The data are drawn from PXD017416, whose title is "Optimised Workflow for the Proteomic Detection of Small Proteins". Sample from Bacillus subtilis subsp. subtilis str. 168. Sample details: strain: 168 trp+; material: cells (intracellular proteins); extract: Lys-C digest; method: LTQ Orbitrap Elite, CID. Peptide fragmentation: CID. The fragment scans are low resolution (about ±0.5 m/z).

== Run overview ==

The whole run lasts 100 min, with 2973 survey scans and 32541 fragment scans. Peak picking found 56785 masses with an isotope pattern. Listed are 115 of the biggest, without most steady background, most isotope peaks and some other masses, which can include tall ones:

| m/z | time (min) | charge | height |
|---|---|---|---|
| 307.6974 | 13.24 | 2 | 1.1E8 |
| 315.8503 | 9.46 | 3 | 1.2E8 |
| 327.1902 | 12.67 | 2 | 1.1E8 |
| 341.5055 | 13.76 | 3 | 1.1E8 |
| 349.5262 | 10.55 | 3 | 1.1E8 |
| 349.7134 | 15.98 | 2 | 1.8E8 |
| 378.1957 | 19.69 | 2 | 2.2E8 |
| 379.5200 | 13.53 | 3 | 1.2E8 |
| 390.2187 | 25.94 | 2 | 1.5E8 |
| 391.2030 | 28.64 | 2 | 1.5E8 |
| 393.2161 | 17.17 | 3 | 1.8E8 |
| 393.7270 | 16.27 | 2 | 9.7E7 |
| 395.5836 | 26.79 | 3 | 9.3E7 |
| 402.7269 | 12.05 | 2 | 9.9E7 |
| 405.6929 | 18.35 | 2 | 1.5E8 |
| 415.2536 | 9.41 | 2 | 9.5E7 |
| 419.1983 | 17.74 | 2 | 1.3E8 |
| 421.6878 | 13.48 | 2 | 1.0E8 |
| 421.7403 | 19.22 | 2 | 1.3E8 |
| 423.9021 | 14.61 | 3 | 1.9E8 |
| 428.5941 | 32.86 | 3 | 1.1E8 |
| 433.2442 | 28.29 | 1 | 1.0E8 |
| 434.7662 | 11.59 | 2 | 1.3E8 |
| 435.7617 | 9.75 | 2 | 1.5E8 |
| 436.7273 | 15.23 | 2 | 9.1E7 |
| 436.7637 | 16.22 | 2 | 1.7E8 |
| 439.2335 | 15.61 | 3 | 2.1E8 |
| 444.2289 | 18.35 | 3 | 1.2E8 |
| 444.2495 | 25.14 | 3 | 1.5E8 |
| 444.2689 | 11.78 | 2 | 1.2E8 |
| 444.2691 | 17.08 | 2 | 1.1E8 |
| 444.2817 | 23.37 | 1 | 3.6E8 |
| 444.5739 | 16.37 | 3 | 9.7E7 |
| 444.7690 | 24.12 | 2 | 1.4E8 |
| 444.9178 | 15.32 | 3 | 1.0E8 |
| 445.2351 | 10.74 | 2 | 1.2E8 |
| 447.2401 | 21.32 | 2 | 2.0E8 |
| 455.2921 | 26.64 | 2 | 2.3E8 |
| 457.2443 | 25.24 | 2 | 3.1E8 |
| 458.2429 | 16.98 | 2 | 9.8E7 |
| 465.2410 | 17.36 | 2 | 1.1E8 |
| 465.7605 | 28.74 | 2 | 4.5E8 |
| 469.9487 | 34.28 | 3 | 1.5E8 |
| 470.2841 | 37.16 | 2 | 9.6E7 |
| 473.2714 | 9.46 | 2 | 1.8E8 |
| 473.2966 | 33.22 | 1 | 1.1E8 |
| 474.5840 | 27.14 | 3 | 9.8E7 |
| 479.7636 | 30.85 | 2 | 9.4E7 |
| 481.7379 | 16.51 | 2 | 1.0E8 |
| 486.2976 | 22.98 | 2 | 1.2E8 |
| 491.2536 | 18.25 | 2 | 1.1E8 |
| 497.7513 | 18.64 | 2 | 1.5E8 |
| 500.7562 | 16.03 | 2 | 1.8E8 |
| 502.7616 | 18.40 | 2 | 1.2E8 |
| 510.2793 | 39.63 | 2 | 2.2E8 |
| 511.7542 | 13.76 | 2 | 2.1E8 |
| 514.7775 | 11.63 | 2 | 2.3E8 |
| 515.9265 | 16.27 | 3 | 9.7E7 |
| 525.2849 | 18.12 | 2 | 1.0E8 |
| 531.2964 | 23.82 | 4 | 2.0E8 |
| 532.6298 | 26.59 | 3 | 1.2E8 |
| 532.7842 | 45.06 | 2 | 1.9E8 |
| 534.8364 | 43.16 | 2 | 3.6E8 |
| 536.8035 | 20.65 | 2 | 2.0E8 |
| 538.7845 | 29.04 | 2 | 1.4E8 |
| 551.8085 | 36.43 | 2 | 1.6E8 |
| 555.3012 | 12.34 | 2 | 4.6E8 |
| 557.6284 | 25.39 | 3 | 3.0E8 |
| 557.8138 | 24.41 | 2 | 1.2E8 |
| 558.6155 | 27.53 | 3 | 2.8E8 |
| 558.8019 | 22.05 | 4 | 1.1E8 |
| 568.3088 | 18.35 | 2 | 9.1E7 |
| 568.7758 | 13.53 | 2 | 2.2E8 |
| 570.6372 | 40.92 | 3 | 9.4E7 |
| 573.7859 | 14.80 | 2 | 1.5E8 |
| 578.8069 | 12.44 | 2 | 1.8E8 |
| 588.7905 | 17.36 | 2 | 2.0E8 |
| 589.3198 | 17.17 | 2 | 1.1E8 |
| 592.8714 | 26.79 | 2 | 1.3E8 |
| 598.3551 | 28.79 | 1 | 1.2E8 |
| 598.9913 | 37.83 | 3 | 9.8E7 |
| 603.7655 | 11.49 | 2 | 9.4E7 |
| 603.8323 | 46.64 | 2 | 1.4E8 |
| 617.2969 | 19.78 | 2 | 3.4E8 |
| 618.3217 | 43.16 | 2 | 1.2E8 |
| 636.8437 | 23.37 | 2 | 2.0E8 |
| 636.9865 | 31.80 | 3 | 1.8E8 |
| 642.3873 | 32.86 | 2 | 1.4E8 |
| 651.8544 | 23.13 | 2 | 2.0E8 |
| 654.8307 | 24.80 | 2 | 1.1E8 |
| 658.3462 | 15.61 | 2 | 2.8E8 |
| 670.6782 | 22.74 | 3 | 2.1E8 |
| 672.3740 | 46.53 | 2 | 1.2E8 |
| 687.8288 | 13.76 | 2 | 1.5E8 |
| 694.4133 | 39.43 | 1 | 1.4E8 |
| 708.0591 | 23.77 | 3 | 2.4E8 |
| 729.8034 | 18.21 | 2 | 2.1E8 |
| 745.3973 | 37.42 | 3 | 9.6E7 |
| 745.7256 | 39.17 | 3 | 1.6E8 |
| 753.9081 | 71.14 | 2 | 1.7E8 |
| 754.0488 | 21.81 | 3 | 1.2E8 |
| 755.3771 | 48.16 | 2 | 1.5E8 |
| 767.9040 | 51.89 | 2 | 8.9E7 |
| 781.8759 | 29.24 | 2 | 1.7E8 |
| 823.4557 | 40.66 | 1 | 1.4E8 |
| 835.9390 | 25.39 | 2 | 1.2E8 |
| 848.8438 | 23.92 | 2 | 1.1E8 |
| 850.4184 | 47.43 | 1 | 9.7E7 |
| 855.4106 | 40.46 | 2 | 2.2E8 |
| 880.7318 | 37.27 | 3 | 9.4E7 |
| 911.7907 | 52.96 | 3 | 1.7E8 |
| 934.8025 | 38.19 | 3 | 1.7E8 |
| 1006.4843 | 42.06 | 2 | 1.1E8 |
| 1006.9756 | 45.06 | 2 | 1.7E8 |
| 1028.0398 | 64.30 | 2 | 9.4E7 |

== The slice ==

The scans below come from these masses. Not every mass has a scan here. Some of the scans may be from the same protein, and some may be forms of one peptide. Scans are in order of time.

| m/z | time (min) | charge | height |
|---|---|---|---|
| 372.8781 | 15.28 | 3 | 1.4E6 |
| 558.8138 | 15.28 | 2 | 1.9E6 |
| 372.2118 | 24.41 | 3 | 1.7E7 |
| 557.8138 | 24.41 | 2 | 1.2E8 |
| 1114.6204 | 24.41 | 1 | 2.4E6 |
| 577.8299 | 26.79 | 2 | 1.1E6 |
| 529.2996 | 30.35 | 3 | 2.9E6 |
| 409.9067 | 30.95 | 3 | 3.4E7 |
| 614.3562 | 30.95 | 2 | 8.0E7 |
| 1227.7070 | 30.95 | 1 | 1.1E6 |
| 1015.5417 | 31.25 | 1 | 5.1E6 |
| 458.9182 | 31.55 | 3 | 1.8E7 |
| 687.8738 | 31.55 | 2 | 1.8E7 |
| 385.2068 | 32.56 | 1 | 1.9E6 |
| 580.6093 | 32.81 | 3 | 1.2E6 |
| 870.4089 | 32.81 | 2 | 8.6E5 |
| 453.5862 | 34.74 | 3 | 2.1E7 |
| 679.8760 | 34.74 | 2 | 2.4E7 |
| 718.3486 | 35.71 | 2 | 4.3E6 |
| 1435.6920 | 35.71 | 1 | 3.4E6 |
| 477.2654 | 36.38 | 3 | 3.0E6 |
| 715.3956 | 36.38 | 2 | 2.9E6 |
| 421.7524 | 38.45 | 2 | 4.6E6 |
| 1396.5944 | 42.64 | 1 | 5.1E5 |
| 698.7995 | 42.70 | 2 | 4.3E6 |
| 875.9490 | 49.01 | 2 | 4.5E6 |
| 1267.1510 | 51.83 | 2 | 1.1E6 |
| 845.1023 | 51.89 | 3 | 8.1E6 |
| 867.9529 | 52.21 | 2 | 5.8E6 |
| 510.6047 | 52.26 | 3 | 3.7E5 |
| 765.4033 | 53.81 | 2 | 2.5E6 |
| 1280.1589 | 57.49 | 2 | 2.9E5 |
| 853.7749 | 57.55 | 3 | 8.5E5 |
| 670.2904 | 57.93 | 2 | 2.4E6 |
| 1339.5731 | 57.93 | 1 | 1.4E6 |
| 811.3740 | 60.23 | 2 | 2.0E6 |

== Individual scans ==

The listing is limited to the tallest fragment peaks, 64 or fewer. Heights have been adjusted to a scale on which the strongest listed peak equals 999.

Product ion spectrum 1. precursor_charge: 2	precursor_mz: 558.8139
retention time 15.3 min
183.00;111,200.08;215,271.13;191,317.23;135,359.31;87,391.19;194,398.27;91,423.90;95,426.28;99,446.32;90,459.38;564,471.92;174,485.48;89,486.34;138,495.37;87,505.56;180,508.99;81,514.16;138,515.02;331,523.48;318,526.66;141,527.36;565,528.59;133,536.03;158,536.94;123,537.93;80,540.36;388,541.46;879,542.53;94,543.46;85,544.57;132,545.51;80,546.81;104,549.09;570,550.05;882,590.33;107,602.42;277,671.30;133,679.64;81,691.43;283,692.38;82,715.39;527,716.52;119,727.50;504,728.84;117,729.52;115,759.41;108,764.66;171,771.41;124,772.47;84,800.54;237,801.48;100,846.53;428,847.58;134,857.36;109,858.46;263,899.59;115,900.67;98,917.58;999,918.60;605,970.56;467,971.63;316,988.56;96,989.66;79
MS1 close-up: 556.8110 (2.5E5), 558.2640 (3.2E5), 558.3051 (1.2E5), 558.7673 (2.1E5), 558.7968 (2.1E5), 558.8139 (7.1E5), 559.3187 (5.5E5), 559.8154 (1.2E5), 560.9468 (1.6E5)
What each peak is: {"183.00": "b2-NH3", "200.08": "b2", "271.13": "b3", "317.23": "y3", "423.90": "y7 2+", "446.32": "y4", "459.38": "y8 2+", "523.48": "y9 2+", "550.05": "precursor-H2O 2+", "602.42": "y5", "671.30": "b6", "715.39": "y6", "716.52": "y6 M+1", "800.54": "b7", "801.48": "b7 M+1", "846.53": "y7", "847.58": "y7 M+1", "857.36": "b8", "899.59": "y8-H2O", "917.58": "y8", "918.60": "y8 M+1", "970.56": "b9", "971.63": "b9 M+1"}
Candidates:
1. AQAMIREGLK (0.99)

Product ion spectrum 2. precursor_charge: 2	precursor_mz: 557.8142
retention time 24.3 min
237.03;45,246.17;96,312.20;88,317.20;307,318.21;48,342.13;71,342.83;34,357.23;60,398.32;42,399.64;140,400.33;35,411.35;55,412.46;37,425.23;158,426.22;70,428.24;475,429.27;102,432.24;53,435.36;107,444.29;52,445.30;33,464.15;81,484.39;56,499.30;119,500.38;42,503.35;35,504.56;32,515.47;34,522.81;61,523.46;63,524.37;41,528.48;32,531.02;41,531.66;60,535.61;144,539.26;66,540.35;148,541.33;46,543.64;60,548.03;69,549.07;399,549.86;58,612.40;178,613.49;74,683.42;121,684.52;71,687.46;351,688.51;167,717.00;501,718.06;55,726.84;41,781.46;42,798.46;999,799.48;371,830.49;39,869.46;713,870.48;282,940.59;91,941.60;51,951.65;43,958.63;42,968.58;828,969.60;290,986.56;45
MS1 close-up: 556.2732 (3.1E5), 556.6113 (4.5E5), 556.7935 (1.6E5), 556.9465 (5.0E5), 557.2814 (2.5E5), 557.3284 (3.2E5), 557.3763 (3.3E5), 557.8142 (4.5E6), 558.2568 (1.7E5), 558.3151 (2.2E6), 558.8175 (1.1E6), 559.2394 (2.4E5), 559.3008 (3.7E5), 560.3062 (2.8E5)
What each peak is: {"246.17": "y2", "317.20": "y3", "400.33": "a4", "411.35": "b4-NH3", "428.24": "b4", "429.27": "b4 M+1", "432.24": "y4", "435.36": "b9 2+", "499.30": "b5", "500.38": "b5 M+1", "503.35": "y5", "549.07": "precursor-H2O 2+", "612.40": "b6", "613.49": "b6 M+1", "683.42": "b7", "684.52": "b7 M+1", "687.46": "y7", "688.51": "y7 M+1", "781.46": "b8-NH3", "798.46": "b8", "799.48": "b8 M+1", "869.46": "b9", "870.48": "b9 M+1", "940.59": "y10-H2O or a10", "958.63": "y10", "968.58": "b10", "969.60": "b10 M+1"}
Candidates:
1. RGVDALADAVK (0.99)

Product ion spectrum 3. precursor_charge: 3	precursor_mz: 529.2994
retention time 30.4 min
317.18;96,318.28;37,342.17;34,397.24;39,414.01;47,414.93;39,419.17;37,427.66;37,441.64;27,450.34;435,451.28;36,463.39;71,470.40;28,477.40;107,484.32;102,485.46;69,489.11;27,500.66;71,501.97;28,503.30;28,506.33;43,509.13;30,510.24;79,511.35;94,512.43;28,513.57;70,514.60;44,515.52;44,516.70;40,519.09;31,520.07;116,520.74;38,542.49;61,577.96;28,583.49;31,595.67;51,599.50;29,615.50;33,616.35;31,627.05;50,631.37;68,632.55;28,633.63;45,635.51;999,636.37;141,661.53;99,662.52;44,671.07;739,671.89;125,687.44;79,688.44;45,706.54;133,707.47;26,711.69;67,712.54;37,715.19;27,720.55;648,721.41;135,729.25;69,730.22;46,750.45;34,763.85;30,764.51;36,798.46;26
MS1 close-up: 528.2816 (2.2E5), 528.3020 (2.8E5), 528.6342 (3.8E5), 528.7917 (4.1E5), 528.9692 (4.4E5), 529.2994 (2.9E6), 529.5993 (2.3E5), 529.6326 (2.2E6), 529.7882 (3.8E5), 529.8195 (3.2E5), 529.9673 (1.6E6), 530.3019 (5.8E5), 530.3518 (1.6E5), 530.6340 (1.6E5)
Relative to scan 2, this peptide measures about 471.26 Da heavier. The peaks in common include scan 2's y3, y5 and y7. Shifted by that mass, divided by the ion's charge: that scan's b9 2+ to 671.07 (b13 2+ here).
What each peak is: {"317.18": "y3", "450.34": "b8 2+", "503.30": "y5", "635.51": "b12 2+", "671.07": "b13 2+", "687.44": "y7", "688.44": "y7 M+1", "706.54": "y14-H2O 2+", "720.55": "b14 2+"}
Candidates:
1. RAMLRGVDALADAVK (0.99)

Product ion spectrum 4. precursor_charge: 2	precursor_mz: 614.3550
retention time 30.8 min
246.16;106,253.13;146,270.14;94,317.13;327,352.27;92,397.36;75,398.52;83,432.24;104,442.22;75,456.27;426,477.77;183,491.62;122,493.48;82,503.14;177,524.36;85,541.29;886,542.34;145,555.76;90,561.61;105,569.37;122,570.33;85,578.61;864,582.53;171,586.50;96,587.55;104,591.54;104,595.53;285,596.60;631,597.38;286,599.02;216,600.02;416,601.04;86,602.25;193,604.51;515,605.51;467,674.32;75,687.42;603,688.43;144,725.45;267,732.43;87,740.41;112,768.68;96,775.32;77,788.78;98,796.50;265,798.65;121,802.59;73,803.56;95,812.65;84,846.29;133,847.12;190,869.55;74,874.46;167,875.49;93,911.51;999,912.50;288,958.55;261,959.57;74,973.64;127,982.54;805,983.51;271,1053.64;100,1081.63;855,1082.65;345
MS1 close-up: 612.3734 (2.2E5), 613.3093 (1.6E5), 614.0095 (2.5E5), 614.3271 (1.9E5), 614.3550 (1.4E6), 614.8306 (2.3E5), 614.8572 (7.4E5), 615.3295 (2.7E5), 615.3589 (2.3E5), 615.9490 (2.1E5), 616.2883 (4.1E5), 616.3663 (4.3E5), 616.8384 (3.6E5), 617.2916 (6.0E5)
Against scan 2, this peptide measures about 113.08 Da heavier. Recurring here: scan 2's y2, y3, y4, y7 and y10. Moved by the same mass: scan 2's b4 to 541.29 (b5 here), b6 to 725.45 (b7 here), b7 to 796.50 (b8 here), b8 to 911.51 (b9 here), b9 to 982.54 (b10 here).
What each peak is: {"246.16": "y2", "253.13": "b2-NH3", "270.14": "b2", "317.13": "y3", "432.24": "y4", "442.22": "y9-H2O 2+", "456.27": "b9 2+", "524.36": "b5-NH3", "541.29": "b5", "542.34": "b5 M+1", "687.42": "y7", "688.43": "y7 M+1", "725.45": "b7", "796.50": "b8", "802.59": "y8", "911.51": "b9", "912.50": "b9 M+1", "958.55": "y10", "959.57": "y10 M+1", "982.54": "b10", "983.51": "b10 M+1", "1053.64": "a11", "1081.63": "b11", "1082.65": "b11 M+1"}
Candidates:
1. LRGVDALADAVK (0.99)

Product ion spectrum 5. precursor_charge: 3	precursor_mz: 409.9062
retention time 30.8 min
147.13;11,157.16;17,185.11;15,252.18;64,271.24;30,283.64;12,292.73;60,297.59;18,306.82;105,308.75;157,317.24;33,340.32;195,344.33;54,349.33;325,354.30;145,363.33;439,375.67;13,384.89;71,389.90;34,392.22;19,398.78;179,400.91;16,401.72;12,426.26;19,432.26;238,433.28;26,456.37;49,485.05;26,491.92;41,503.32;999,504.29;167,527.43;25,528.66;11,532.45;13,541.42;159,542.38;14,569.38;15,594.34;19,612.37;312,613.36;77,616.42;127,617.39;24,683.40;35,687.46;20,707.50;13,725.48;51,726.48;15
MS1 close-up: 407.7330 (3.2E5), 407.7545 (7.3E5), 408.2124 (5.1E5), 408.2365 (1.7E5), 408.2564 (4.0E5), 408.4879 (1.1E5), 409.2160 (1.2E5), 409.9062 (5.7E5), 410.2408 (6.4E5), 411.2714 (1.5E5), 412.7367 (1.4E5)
The same neutral mass as scan 4, at another charge and at about the same time. The peaks in common include scan 4's b7, b9 2+, y3, y4 and y7.
What each peak is: {"271.24": "b5 2+", "306.82": "b6 2+", "308.75": "y6 2+", "317.24": "y3", "344.33": "y7 2+", "354.30": "b7-H2O 2+", "363.33": "b7 2+", "389.90": "b8-H2O 2+", "398.78": "b8 2+", "432.26": "y4", "433.28": "y4 M+1", "456.37": "b9 2+", "491.92": "b10 2+", "503.32": "y5", "504.29": "y5 M+1", "541.42": "b5 or b11 2+", "612.37": "b6", "613.36": "b6 M+1", "616.42": "y6", "617.39": "y6 M+1", "687.46": "y7", "725.48": "b7", "726.48": "b7 M+1"}
Candidates:
1. LRGVDALADAVK (0.99)

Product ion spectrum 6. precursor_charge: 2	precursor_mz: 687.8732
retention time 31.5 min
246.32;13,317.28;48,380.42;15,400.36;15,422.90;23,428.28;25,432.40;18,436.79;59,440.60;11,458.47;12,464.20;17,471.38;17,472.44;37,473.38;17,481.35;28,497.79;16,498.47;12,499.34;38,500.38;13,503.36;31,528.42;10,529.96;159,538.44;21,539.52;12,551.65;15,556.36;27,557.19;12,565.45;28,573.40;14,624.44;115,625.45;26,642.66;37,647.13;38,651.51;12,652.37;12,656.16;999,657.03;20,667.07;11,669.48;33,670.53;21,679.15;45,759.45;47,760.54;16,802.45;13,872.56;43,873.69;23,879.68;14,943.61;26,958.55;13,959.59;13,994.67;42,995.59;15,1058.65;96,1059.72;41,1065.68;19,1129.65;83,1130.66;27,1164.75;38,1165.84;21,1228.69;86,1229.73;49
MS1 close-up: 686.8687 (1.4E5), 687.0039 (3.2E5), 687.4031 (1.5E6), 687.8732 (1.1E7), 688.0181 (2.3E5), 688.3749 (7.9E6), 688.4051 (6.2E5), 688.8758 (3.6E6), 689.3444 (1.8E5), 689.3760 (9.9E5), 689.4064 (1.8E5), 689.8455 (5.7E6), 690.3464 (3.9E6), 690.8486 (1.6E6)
Compared with scan 5, the neutral mass is about 147.04 Da heavier. Shared peaks include scan 5's y3 and y5. Moved by the same mass, divided by the ion's charge: scan 5's b6 to 759.45 (b7 here), b7 to 872.56 (b8 here), b7 2+ to 436.79 (b8 2+ here), b9 2+ to 529.96 (b10 2+ here).
What each peak is: {"317.28": "y3", "436.79": "b8 2+", "503.36": "y5", "529.96": "b10 2+", "556.36": "b5-NH3", "557.19": "b5-NH3 M+1", "669.48": "y7-H2O", "679.15": "precursor-H2O 2+", "759.45": "b7", "760.54": "b7 M+1", "872.56": "b8", "873.69": "b8 M+1", "943.61": "b9", "1058.65": "b10", "1059.72": "b10 M+1", "1129.65": "b11", "1130.66": "b11 M+1", "1228.69": "b12", "1229.73": "b12 M+1"}
Candidates:
1. M(+15.99)LRGVDALADAVK (0.99)

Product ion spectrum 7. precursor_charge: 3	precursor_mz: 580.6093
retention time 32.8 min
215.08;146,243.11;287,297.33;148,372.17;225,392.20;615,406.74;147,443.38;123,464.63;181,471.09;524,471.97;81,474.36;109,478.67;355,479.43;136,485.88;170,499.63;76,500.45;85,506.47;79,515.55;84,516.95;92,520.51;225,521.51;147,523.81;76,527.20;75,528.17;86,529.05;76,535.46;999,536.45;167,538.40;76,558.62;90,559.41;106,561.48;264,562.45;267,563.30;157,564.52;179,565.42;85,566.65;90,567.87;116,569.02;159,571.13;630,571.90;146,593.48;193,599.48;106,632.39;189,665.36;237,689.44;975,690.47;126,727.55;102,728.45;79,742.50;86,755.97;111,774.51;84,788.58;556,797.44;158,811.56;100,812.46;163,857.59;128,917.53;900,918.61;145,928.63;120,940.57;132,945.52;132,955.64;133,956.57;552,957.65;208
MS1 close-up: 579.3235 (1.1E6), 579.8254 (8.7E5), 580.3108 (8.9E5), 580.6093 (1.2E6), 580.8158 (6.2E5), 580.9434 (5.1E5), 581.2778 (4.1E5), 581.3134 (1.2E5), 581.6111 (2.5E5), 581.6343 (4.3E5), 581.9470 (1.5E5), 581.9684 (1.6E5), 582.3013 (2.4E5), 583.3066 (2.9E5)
What each peak is: {"406.74": "y7 2+", "499.63": "y9 2+", "500.45": "b4", "538.40": "b9 2+", "564.52": "y10 2+", "665.36": "y6", "742.50": "b6", "788.58": "b14-H2O 2+", "797.44": "b14 2+ or y14-H2O 2+", "812.46": "y7", "857.59": "b7", "928.63": "b8"}
Candidates:
1. KEIELEDAFENM(+15.99)GAK (0.99)

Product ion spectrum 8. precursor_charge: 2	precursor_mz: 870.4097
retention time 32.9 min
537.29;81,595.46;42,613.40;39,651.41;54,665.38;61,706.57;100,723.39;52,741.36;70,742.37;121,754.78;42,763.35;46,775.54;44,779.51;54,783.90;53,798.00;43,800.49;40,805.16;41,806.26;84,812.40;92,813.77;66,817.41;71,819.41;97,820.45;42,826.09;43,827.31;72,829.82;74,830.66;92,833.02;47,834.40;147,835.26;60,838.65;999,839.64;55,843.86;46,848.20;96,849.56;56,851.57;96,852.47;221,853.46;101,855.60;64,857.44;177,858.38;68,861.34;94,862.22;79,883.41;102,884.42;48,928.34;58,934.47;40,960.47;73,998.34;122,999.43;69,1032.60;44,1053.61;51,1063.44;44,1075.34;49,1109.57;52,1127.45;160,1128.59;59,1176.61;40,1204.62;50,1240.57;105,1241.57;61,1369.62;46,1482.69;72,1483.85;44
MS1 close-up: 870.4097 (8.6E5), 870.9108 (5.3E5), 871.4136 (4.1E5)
Same neutral mass as scan 7, at another charge and at about the same time. The peaks in common include that scan's b6, b7, b8, y6 and y7.
What each peak is: {"595.46": "b5-H2O", "613.40": "b5", "665.38": "y6", "742.37": "b6", "806.26": "y14 2+", "812.40": "y7", "857.44": "b7", "858.38": "b7 M+1", "861.34": "precursor-H2O 2+", "883.41": "y8", "884.42": "y8 M+1", "928.34": "b8", "998.34": "y9", "999.43": "y9 M+1", "1127.45": "y10", "1128.59": "y10 M+1", "1176.61": "a10", "1204.62": "b10", "1240.57": "y11", "1241.57": "y11 M+1", "1369.62": "y12", "1482.69": "y13", "1483.85": "y13 M+1"}
Candidates:
1. KEIELEDAFENM(+15.99)GAK (0.99)

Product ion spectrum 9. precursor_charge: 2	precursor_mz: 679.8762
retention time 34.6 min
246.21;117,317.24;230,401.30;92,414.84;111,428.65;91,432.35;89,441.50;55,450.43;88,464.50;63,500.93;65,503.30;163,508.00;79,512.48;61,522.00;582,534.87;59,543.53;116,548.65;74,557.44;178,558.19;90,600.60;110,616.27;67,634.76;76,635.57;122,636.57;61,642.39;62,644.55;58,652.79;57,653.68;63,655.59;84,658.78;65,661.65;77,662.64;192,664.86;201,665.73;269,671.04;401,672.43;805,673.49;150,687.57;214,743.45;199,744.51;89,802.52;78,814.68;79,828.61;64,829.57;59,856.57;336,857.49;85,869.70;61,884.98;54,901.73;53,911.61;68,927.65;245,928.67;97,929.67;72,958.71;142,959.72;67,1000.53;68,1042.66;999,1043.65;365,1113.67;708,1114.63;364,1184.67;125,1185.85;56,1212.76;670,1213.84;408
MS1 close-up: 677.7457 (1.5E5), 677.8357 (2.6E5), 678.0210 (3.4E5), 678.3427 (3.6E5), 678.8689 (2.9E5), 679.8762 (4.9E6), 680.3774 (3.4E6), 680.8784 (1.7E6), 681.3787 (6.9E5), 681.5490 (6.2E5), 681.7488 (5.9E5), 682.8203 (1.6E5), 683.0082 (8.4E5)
Against scan 6, this peptide measures about 15.99 Da lighter. Recurring here: that scan's y3 and y5. Shifted by that mass, divided by the ion's charge: that scan's b7 to 743.45, b8 to 856.57, b9 to 927.65, b10 to 1042.66, b10 2+ to 522.00.
What each peak is: {"246.21": "y2", "317.24": "y3", "401.30": "b3", "432.35": "y4", "503.30": "y5", "522.00": "b10 2+", "557.44": "b5", "558.19": "y11 2+", "644.55": "a6", "671.04": "precursor-H2O 2+", "672.43": "b6", "673.49": "b6 M+1", "687.57": "y7", "743.45": "b7", "744.51": "b7 M+1", "802.52": "y8", "828.61": "a8", "856.57": "b8", "857.49": "b8 M+1", "901.73": "y9", "927.65": "b9", "928.67": "b9 M+1", "958.71": "y10", "959.72": "y10 M+1", "1042.66": "b10", "1043.65": "b10 M+1", "1113.67": "b11", "1212.76": "b12", "1213.84": "b12 M+1"}
Candidates:
1. MLRGVDALADAVK (0.99)

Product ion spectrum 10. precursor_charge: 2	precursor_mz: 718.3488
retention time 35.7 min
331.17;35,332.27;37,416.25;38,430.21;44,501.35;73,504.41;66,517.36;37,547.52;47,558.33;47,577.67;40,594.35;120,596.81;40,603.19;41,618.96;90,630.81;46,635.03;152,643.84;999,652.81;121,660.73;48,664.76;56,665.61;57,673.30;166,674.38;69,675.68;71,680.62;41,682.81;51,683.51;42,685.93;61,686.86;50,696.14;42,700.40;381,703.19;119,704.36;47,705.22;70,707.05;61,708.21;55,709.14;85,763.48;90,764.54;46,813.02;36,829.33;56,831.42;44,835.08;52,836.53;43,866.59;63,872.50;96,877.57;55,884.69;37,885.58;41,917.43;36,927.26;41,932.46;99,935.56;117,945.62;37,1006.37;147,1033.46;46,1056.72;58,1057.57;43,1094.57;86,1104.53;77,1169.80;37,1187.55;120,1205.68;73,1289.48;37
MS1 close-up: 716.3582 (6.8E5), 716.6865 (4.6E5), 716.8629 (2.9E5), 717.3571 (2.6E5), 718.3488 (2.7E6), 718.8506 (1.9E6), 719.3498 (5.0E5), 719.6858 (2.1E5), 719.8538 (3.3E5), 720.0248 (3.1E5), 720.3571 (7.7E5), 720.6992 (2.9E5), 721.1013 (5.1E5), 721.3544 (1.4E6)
What each peak is: {"331.17": "b3", "332.27": "y3", "430.21": "b4", "501.35": "b5", "504.41": "y5", "558.33": "b6", "673.30": "b7", "674.38": "b7 M+1", "763.48": "y8", "764.54": "y8 M+1", "831.42": "b9", "917.43": "y10-H2O", "932.46": "b10", "935.56": "y10", "1006.37": "y11", "1033.46": "b11", "1104.53": "b12", "1187.55": "b13-H2O", "1205.68": "b13"}
Candidates:
1. TNDVAGDGTTTATVL (0.99)

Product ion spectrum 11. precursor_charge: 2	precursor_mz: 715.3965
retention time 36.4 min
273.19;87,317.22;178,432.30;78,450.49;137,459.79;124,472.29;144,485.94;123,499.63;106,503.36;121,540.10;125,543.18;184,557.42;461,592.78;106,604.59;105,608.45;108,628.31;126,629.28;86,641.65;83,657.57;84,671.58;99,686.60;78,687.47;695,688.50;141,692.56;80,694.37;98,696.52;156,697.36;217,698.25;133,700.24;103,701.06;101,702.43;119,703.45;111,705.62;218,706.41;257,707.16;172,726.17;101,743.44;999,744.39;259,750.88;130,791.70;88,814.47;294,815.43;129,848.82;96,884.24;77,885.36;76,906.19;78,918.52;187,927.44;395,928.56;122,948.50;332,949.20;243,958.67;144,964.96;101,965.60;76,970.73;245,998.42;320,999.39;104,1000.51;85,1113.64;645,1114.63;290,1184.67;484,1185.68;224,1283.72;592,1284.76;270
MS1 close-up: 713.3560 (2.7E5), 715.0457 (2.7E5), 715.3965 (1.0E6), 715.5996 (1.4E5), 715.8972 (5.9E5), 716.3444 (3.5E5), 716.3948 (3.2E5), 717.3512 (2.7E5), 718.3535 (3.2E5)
Compared with scan 9, the neutral mass is about 71.04 Da heavier. Shared peaks include that scan's y3, y4, y5, y7 and y10. Shifted by that mass: scan 9's b3 to 472.29 (b4 here), b5 to 628.31 (b6 here), b6 to 743.44 (b7 here), b7 to 814.47 (b8 here), b8 to 927.44 (b9 here).
What each peak is: {"317.22": "y3", "432.30": "y4", "472.29": "b4", "503.36": "y5", "557.42": "b11 2+", "628.31": "b6", "687.47": "y7", "688.50": "y7 M+1", "706.41": "precursor-H2O 2+", "743.44": "b7", "744.39": "b7 M+1", "814.47": "b8", "815.43": "b8 M+1", "927.44": "b9", "928.56": "b9 M+1", "958.67": "y10", "1113.64": "b11", "1114.63": "y11", "1184.67": "b12", "1185.68": "b12 M+1", "1283.72": "b13", "1284.76": "b13 M+1"}
Candidates:
1. AMLRGVDALADAVK (0.99)

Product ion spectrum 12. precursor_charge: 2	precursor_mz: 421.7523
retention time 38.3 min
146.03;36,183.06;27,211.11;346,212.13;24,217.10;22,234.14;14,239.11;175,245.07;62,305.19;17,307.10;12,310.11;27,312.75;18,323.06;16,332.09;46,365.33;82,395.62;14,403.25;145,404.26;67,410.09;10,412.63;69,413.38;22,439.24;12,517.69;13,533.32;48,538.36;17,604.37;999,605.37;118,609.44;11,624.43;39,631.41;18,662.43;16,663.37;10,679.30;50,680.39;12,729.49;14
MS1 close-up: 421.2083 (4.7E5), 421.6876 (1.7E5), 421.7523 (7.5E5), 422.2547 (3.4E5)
What each peak is: none made
Candidates: unknown

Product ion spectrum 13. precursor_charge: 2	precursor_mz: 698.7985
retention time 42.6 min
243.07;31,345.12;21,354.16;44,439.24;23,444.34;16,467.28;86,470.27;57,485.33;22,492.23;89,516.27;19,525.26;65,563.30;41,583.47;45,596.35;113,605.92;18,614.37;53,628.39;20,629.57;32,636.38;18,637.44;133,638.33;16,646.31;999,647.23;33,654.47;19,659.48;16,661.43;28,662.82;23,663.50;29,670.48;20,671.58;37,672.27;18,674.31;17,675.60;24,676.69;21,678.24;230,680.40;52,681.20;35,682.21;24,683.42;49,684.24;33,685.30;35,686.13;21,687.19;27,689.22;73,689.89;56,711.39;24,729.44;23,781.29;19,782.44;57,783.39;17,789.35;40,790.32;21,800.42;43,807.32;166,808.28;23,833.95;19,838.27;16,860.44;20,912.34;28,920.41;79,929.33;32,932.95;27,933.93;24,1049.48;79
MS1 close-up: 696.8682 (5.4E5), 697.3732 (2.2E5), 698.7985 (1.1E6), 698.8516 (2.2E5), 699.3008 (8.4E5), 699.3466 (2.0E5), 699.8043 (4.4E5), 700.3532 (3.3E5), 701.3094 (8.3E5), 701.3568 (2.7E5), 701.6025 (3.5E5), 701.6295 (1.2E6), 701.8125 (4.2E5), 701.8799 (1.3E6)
What each peak is: {"243.07": "b2", "354.16": "b3-H2O", "467.28": "b4-H2O", "485.33": "b4", "596.35": "b5-H2O", "614.37": "b5", "711.39": "b6-H2O", "729.44": "b6", "782.44": "b7-H2O", "800.42": "b7", "912.34": "y8", "929.33": "b8-H2O"}
Candidates:
1. EIELEDAFENMG (0.85)

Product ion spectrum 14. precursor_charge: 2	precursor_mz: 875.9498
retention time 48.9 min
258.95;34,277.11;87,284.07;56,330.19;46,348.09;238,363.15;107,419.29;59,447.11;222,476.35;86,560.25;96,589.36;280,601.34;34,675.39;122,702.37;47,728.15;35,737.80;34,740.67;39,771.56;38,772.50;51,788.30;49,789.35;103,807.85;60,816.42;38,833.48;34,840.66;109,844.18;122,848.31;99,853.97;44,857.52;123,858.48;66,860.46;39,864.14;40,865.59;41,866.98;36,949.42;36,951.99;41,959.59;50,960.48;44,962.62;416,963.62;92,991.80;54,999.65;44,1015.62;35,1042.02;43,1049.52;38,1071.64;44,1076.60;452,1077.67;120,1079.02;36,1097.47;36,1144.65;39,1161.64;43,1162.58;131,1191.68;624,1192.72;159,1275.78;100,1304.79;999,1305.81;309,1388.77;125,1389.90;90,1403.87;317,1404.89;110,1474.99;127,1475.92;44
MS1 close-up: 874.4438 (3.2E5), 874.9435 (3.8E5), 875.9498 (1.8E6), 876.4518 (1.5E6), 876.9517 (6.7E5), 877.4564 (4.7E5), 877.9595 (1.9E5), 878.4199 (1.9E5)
What each peak is: {"277.11": "b2", "330.19": "b3-H2O", "348.09": "b3", "363.15": "y3", "419.29": "a4", "447.11": "b4", "476.35": "y4", "560.25": "b5", "589.36": "y5", "675.39": "b6", "772.50": "b7-NH3", "789.35": "b7", "865.59": "y7", "866.98": "precursor-H2O 2+", "962.62": "y8", "963.62": "y8 M+1", "1049.52": "b9", "1076.60": "y9", "1077.67": "y9 M+1", "1144.65": "b10-H2O", "1162.58": "b10", "1191.68": "y10", "1192.72": "y10 M+1", "1275.78": "b11", "1304.79": "y11", "1305.81": "y11 M+1", "1388.77": "b12", "1389.90": "b12 M+1", "1403.87": "y12", "1404.89": "y12 M+1", "1474.99": "y13", "1475.92": "y13 M+1"}
Candidates:
1. M(+15.99)EAVLDNPYILITDK (0.99)

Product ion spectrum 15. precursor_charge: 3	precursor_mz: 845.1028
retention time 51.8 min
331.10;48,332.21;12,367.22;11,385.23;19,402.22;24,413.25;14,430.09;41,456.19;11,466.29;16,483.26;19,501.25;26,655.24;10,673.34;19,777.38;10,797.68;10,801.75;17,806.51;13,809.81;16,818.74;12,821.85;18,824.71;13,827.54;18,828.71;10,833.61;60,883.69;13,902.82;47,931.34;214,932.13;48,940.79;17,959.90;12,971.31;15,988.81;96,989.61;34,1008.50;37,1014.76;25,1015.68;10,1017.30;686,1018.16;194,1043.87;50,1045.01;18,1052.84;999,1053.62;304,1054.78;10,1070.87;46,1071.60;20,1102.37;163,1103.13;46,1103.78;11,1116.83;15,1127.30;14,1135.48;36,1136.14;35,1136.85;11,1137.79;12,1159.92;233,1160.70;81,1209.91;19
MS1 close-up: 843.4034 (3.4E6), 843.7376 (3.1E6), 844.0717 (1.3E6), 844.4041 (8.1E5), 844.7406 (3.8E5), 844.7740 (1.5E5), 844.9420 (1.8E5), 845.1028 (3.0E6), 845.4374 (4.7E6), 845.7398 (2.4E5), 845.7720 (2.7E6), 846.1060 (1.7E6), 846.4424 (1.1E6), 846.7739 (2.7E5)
Compared with scan 10, the neutral mass is about 1097.60 Da heavier. Recurring here: that scan's b3, b4 and b5.
What each peak is: {"331.10": "b3", "402.22": "a4", "430.09": "b4", "501.25": "b5", "902.82": "y17 2+", "931.34": "y18 2+", "988.81": "y19 2+", "1017.30": "y20 2+", "1052.84": "y21 2+", "1102.37": "y22 2+", "1159.92": "y23 2+"}
Candidates:
1. TNDVAGDGTTTATVLAQAMIREGLK (0.90)

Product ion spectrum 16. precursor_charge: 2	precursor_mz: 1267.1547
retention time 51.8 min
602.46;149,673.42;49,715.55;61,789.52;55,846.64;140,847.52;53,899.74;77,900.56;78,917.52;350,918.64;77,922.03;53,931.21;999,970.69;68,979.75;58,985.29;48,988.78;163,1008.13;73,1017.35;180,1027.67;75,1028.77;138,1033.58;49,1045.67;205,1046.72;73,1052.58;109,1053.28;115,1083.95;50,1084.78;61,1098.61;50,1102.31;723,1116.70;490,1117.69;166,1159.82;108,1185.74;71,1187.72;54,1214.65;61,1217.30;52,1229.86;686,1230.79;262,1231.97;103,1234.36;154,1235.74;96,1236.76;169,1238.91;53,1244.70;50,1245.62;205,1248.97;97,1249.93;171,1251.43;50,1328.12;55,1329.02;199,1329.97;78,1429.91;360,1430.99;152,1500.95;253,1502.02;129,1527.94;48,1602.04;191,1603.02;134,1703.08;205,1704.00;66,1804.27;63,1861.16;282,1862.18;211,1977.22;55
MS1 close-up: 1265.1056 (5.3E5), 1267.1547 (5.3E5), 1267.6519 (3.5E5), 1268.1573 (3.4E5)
Same neutral mass as scan 15, in a different charge state and at about the same time. Shared peaks include that scan's y18 2+, y19 2+, y20 2+, y21 2+, y22 2+ and y23 2+.
What each peak is: {"602.46": "y5", "673.42": "b7", "715.55": "y6", "846.64": "y7", "847.52": "y7 M+1", "899.74": "y8-H2O", "900.56": "y8-NH3", "917.52": "y8", "918.64": "y8 M+1", "931.21": "y18 2+", "979.75": "y19-H2O 2+", "988.78": "y19 2+", "1008.13": "y20-H2O 2+", "1017.35": "y20 2+", "1027.67": "y9-H2O", "1033.58": "b11", "1045.67": "y9", "1046.72": "y9 M+1", "1052.58": "y21 2+", "1102.31": "y22 2+", "1116.70": "y10", "1117.69": "y10 M+1", "1159.82": "y23 2+", "1187.72": "b13-H2O", "1229.86": "y11", "1230.79": "y11 M+1", "1329.02": "y12", "1329.97": "y12 M+1", "1429.91": "y13", "1430.99": "y13 M+1", "1500.95": "y14", "1502.02": "y14 M+1", "1602.04": "y15", "1603.02": "y15 M+1", "1703.08": "y16", "1704.00": "y16 M+1", "1861.16": "y18", "1862.18": "y18 M+1"}
Candidates:
1. TNDVAGDGTTTATVLAQAMIREGLK (0.99)

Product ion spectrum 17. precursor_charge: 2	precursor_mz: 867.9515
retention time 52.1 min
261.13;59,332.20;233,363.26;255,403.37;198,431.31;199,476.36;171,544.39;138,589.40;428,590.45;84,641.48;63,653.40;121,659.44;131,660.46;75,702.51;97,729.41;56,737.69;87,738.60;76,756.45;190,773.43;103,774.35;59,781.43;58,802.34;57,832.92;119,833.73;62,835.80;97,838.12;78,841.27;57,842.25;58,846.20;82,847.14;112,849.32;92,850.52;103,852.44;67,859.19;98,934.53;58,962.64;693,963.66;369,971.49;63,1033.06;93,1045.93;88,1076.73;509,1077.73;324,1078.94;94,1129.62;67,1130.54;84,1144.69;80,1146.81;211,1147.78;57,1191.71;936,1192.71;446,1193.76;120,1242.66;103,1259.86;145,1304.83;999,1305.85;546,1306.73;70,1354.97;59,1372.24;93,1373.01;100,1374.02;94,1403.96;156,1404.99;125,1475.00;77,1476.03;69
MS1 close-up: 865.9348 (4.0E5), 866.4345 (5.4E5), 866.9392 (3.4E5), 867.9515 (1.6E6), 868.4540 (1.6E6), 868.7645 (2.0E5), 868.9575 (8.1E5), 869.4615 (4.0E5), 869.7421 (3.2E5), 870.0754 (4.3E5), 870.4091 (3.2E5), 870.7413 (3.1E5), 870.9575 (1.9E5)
Compared with scan 14, the neutral mass is about 16.00 Da lighter. The peaks in common include scan 14's y4, y5, y8, y9, y10, y11, y12 and y13. Shifted by that mass: that scan's b2 to 261.13, b3 to 332.20, b4 to 431.31, b5 to 544.39, b6 to 659.44.
What each peak is: {"261.13": "b2", "332.20": "b3", "363.26": "y3", "403.37": "a4", "431.31": "b4", "476.36": "y4", "544.39": "b5", "589.40": "y5", "590.45": "y5 M+1", "641.48": "b6-H2O", "659.44": "b6", "702.51": "y6", "756.45": "b7-NH3", "773.43": "b7", "774.35": "b7 M+1", "852.44": "b8-H2O", "859.19": "precursor-H2O 2+", "962.64": "y8", "963.66": "y8 M+1", "1076.73": "y9", "1077.73": "y9 M+1", "1129.62": "b10-NH3", "1191.71": "y10", "1192.71": "y10 M+1", "1242.66": "b11-NH3", "1259.86": "b11", "1304.83": "y11", "1305.85": "y11 M+1", "1403.96": "y12", "1404.99": "y12 M+1", "1475.00": "y13", "1476.03": "y13 M+1"}
Candidates:
1. MEAVLDNPYILITDK (0.99)

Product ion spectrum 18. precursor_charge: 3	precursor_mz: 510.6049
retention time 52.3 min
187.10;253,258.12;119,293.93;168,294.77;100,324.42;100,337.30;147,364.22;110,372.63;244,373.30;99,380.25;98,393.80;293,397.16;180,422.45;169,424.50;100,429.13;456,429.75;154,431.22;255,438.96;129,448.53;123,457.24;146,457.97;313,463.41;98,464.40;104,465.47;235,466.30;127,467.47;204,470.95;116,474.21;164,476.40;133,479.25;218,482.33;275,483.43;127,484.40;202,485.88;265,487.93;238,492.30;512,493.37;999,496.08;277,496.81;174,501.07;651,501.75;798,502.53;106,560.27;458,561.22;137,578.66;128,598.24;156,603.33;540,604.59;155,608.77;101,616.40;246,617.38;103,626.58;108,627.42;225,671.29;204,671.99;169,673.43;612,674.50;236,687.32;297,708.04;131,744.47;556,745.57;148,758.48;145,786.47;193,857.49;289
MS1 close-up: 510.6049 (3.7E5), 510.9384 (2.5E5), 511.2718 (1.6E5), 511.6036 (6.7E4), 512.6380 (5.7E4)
What each peak is: {"393.80": "b8 2+", "422.45": "y7 2+", "429.13": "b9 2+ or b4-NH3", "457.97": "y8 2+", "485.88": "b10 2+", "560.27": "y4", "561.22": "y4 M+1", "616.40": "b6", "617.38": "b6 M+1", "673.43": "y5", "674.50": "y5 M+1", "687.32": "b7", "744.47": "y6", "745.57": "y6 M+1", "786.47": "b8", "857.49": "b9"}
Candidates:
1. GMEQAVAVAIE(+57.02)NLK (0.30)
2. GMEQAVAVAIENLK(+57.02) (0.05)

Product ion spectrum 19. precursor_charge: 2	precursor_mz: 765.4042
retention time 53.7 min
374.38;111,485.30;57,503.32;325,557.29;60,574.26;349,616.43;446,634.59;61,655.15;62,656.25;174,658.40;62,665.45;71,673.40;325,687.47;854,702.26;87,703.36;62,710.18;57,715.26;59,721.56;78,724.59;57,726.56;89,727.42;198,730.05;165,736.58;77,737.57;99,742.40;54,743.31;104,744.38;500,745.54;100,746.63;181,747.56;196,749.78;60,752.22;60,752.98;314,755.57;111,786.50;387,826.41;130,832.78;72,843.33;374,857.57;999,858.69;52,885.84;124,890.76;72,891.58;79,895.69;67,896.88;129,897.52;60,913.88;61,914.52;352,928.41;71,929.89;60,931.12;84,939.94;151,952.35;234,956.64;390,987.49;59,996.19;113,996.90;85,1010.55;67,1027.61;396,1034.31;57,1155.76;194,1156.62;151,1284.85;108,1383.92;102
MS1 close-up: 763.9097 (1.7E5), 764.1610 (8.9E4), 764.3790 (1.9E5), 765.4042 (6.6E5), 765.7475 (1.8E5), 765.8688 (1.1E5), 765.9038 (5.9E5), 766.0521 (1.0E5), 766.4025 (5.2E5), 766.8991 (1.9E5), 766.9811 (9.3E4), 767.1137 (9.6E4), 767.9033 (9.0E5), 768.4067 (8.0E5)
What each peak is: {"374.38": "y3", "503.32": "y4", "557.29": "b5-NH3", "574.26": "b5", "616.43": "y5", "656.25": "b6-NH3", "673.40": "b6", "687.47": "y6", "727.42": "b7-NH3", "744.38": "b7", "745.54": "b7 M+1", "786.50": "y7", "826.41": "b8-NH3", "843.33": "b8", "857.57": "y8", "858.69": "y8 M+1", "897.52": "b9-NH3", "914.52": "b9", "956.64": "y9", "1027.61": "y10 or b10", "1155.76": "y11", "1284.85": "y12"}
Candidates:
1. GM(+57.02)EQAVAVAIENLK (0.45)
2. GME(+57.02)QAVAVAIENLK (0.20)
3. (+57.02)-GMEQAVAVAIENLK (0.05)

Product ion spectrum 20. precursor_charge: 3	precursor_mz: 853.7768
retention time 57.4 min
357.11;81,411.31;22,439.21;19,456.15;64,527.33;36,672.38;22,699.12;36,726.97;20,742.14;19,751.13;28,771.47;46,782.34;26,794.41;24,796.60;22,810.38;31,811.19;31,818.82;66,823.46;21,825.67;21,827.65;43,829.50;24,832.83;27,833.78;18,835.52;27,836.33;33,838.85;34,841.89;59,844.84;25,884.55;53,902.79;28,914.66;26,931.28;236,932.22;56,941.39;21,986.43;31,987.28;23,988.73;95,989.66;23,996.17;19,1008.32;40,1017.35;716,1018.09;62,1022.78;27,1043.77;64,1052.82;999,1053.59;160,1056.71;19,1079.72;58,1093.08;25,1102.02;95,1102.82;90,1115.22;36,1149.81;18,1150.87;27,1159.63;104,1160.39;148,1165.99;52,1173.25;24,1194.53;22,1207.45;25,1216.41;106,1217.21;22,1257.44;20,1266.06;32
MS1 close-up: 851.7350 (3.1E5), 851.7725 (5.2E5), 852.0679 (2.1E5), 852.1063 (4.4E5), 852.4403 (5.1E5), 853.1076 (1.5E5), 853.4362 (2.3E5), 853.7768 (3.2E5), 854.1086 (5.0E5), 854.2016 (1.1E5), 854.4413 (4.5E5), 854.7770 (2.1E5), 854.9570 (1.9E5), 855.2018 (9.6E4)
What each peak is: {"357.11": "b3", "456.15": "b4", "527.33": "b5", "751.13": "y14 2+", "931.28": "y18 2+", "941.39": "b10-NH3", "988.73": "y19 2+", "1017.35": "y20 2+", "1052.82": "y21 2+", "1102.02": "y22 2+", "1159.63": "y23 2+", "1216.41": "y24 2+"}
Candidates:
1. (+26.02)-TNDVAGDGTTTATVLAQAMIREGLK (0.35)

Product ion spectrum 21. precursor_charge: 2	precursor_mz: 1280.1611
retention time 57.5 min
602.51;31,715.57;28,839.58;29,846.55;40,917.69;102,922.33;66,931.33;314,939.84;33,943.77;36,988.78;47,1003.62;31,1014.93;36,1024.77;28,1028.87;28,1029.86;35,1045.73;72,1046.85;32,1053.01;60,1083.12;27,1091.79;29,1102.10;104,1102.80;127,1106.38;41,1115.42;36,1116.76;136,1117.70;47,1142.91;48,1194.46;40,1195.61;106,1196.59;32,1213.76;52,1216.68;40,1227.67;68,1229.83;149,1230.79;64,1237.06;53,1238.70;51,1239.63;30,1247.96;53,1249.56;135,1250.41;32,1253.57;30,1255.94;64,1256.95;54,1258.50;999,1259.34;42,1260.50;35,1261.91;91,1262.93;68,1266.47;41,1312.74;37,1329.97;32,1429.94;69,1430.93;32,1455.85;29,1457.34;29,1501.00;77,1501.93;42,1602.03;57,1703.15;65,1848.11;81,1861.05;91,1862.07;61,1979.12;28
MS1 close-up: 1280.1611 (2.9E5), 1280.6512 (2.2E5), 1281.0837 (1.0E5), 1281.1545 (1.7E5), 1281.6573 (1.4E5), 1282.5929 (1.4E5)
Relative to scan 16, this peptide measures about 26.01 Da heavier. The peaks in common include that scan's y13, y14, y15, y16, y18, y18 2+, y19 2+ and y22 2+.
What each peak is: {"602.51": "y5", "715.57": "y6", "839.58": "b9-H2O", "846.55": "y7", "917.69": "y8", "931.33": "y18 2+", "988.78": "y19 2+", "1045.73": "y9", "1046.85": "y9 M+1", "1102.10": "y22 2+", "1116.76": "y10", "1117.70": "y10 M+1", "1213.76": "b13-H2O", "1229.83": "y11", "1230.79": "y11 M+1", "1312.74": "b14-H2O", "1429.94": "y13", "1430.93": "y13 M+1", "1501.00": "y14", "1501.93": "y14 M+1", "1602.03": "y15", "1703.15": "y16", "1861.05": "y18", "1862.07": "y18 M+1"}
Candidates:
1. (+26.02)-TNDVAGDGTTTATVLAQAMIREGLK (0.85)

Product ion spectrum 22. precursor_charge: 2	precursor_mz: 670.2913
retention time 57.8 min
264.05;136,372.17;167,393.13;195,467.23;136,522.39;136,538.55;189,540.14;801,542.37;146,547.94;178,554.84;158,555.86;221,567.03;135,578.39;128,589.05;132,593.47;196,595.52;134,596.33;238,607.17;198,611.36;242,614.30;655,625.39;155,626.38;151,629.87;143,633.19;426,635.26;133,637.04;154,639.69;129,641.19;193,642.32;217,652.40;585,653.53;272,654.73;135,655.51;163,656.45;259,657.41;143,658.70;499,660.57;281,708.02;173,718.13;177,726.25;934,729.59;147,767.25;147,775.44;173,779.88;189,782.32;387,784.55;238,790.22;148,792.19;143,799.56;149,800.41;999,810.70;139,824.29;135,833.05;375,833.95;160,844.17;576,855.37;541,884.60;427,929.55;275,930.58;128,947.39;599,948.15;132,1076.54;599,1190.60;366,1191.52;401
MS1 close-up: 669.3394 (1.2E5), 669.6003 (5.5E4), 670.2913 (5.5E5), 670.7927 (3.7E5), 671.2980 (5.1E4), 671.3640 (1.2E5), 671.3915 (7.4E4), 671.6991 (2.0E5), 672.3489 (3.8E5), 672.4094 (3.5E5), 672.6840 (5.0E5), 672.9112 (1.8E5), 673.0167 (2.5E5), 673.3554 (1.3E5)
Relative to scan 13, this peptide measures about 57.01 Da lighter. The peaks in common include that scan's b5 and b7. Moved by the same mass: scan 13's y8 to 855.37 (y7 here).
What each peak is: {"264.05": "y2", "372.17": "b3", "393.13": "y3", "467.23": "b4-H2O", "540.14": "y4", "596.33": "b5-H2O", "611.36": "y5", "614.30": "b5", "726.25": "y6", "800.41": "b7", "855.37": "y7", "929.55": "b8-H2O", "930.58": "b8-H2O M+1", "947.39": "b8", "1076.54": "b9", "1190.60": "b10"}
Candidates:
1. EIELEDAFENM (0.99)

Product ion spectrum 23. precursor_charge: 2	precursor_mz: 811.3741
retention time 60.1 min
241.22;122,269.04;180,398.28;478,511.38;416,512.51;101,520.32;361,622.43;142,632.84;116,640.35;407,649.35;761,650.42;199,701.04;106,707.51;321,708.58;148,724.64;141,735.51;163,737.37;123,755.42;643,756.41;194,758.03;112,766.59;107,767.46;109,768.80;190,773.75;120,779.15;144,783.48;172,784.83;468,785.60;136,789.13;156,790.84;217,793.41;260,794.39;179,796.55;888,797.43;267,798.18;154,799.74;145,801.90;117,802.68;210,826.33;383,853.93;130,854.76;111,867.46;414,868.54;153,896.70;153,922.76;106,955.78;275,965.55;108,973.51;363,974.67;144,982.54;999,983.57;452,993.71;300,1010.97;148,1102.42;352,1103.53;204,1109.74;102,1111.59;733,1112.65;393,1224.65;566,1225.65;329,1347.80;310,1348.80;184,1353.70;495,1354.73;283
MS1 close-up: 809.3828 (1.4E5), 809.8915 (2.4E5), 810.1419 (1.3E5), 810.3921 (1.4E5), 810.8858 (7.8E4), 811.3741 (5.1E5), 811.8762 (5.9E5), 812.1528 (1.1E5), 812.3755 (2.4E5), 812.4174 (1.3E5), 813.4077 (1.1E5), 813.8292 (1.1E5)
What each peak is: {"520.32": "y5", "649.35": "y6", "650.42": "y6 M+1", "796.55": "y7", "797.43": "y7 M+1", "802.68": "precursor-H2O 2+", "826.33": "b7", "973.51": "b8", "974.67": "b8 M+1", "1102.42": "b9", "1103.53": "b9 M+1", "1347.80": "b11", "1348.80": "b11 M+1"}
Candidates:
1. EIELEDPFENMGAK (0.90)

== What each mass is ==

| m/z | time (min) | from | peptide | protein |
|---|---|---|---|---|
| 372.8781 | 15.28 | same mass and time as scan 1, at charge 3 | AQAMIREGLK | groEL |
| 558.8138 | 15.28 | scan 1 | AQAMIREGLK | groEL |
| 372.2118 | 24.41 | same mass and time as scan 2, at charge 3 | RGVDALADAVK | groEL |
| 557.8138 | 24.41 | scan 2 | RGVDALADAVK | groEL |
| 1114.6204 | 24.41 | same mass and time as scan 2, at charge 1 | RGVDALADAVK | groEL |
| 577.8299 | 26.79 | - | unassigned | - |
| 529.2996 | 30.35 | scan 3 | RAMLRGVDALADAVK | groEL |
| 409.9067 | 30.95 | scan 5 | LRGVDALADAVK | groEL |
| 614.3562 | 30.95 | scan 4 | LRGVDALADAVK | groEL |
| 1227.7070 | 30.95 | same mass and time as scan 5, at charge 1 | LRGVDALADAVK | groEL |
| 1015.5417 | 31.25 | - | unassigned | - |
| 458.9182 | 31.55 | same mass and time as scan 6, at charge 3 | M(+15.99)LRGVDALADAVK | groEL |
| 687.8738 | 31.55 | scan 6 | M(+15.99)LRGVDALADAVK | groEL |
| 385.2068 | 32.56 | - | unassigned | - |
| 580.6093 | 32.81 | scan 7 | KEIELEDAFENM(+15.99)GAK | groEL |
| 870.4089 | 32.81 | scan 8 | KEIELEDAFENM(+15.99)GAK | groEL |
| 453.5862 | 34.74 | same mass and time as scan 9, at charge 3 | MLRGVDALADAVK | groEL |
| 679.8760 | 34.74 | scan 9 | MLRGVDALADAVK | groEL |
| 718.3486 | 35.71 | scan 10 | TNDVAGDGTTTATVL | groEL |
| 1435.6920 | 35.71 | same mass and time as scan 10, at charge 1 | TNDVAGDGTTTATVL | groEL |
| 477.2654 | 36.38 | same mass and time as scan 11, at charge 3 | AMLRGVDALADAVK | groEL |
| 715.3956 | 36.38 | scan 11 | AMLRGVDALADAVK | groEL |
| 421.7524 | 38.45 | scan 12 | unassigned | - |
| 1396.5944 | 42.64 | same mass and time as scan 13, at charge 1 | EIELEDAFENMG | groEL |
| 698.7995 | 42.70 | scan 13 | EIELEDAFENMG | groEL |
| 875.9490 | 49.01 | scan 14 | M(+15.99)EAVLDNPYILITDK | groEL |
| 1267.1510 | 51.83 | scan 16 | TNDVAGDGTTTATVLAQAMIREGLK | groEL |
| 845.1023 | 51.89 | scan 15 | TNDVAGDGTTTATVLAQAMIREGLK | groEL |
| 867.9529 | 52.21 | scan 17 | MEAVLDNPYILITDK | groEL |
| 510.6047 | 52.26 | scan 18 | GMEQAVAVAIE(+57.02)NLK (only a guess) | groEL, if the peptide is right |
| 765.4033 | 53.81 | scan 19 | GM(+57.02)EQAVAVAIENLK (only a guess) | groEL, if the peptide is right |
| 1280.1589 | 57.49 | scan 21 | (+26.02)-TNDVAGDGTTTATVLAQAMIREGLK | groEL |
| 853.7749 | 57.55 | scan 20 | (+26.02)-TNDVAGDGTTTATVLAQAMIREGLK (only a guess) | groEL, if the peptide is right |
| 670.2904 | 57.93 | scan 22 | EIELEDAFENM | groEL |
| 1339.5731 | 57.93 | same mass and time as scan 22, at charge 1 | EIELEDAFENM | groEL |
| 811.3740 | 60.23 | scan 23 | EIELEDPFENMGAK | a variant or close relative of groEL |

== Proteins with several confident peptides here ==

- Scans 1, 2, 3, 4, 5, 6, 7, 8, 9, 10, 11, 13, 14, 15, 16, 17, 21, 22 and 23: 13 peptides of Chaperonin GroEL (groEL, P28598) or of its close relatives. Scans 18, 19 and 20 may belong here too.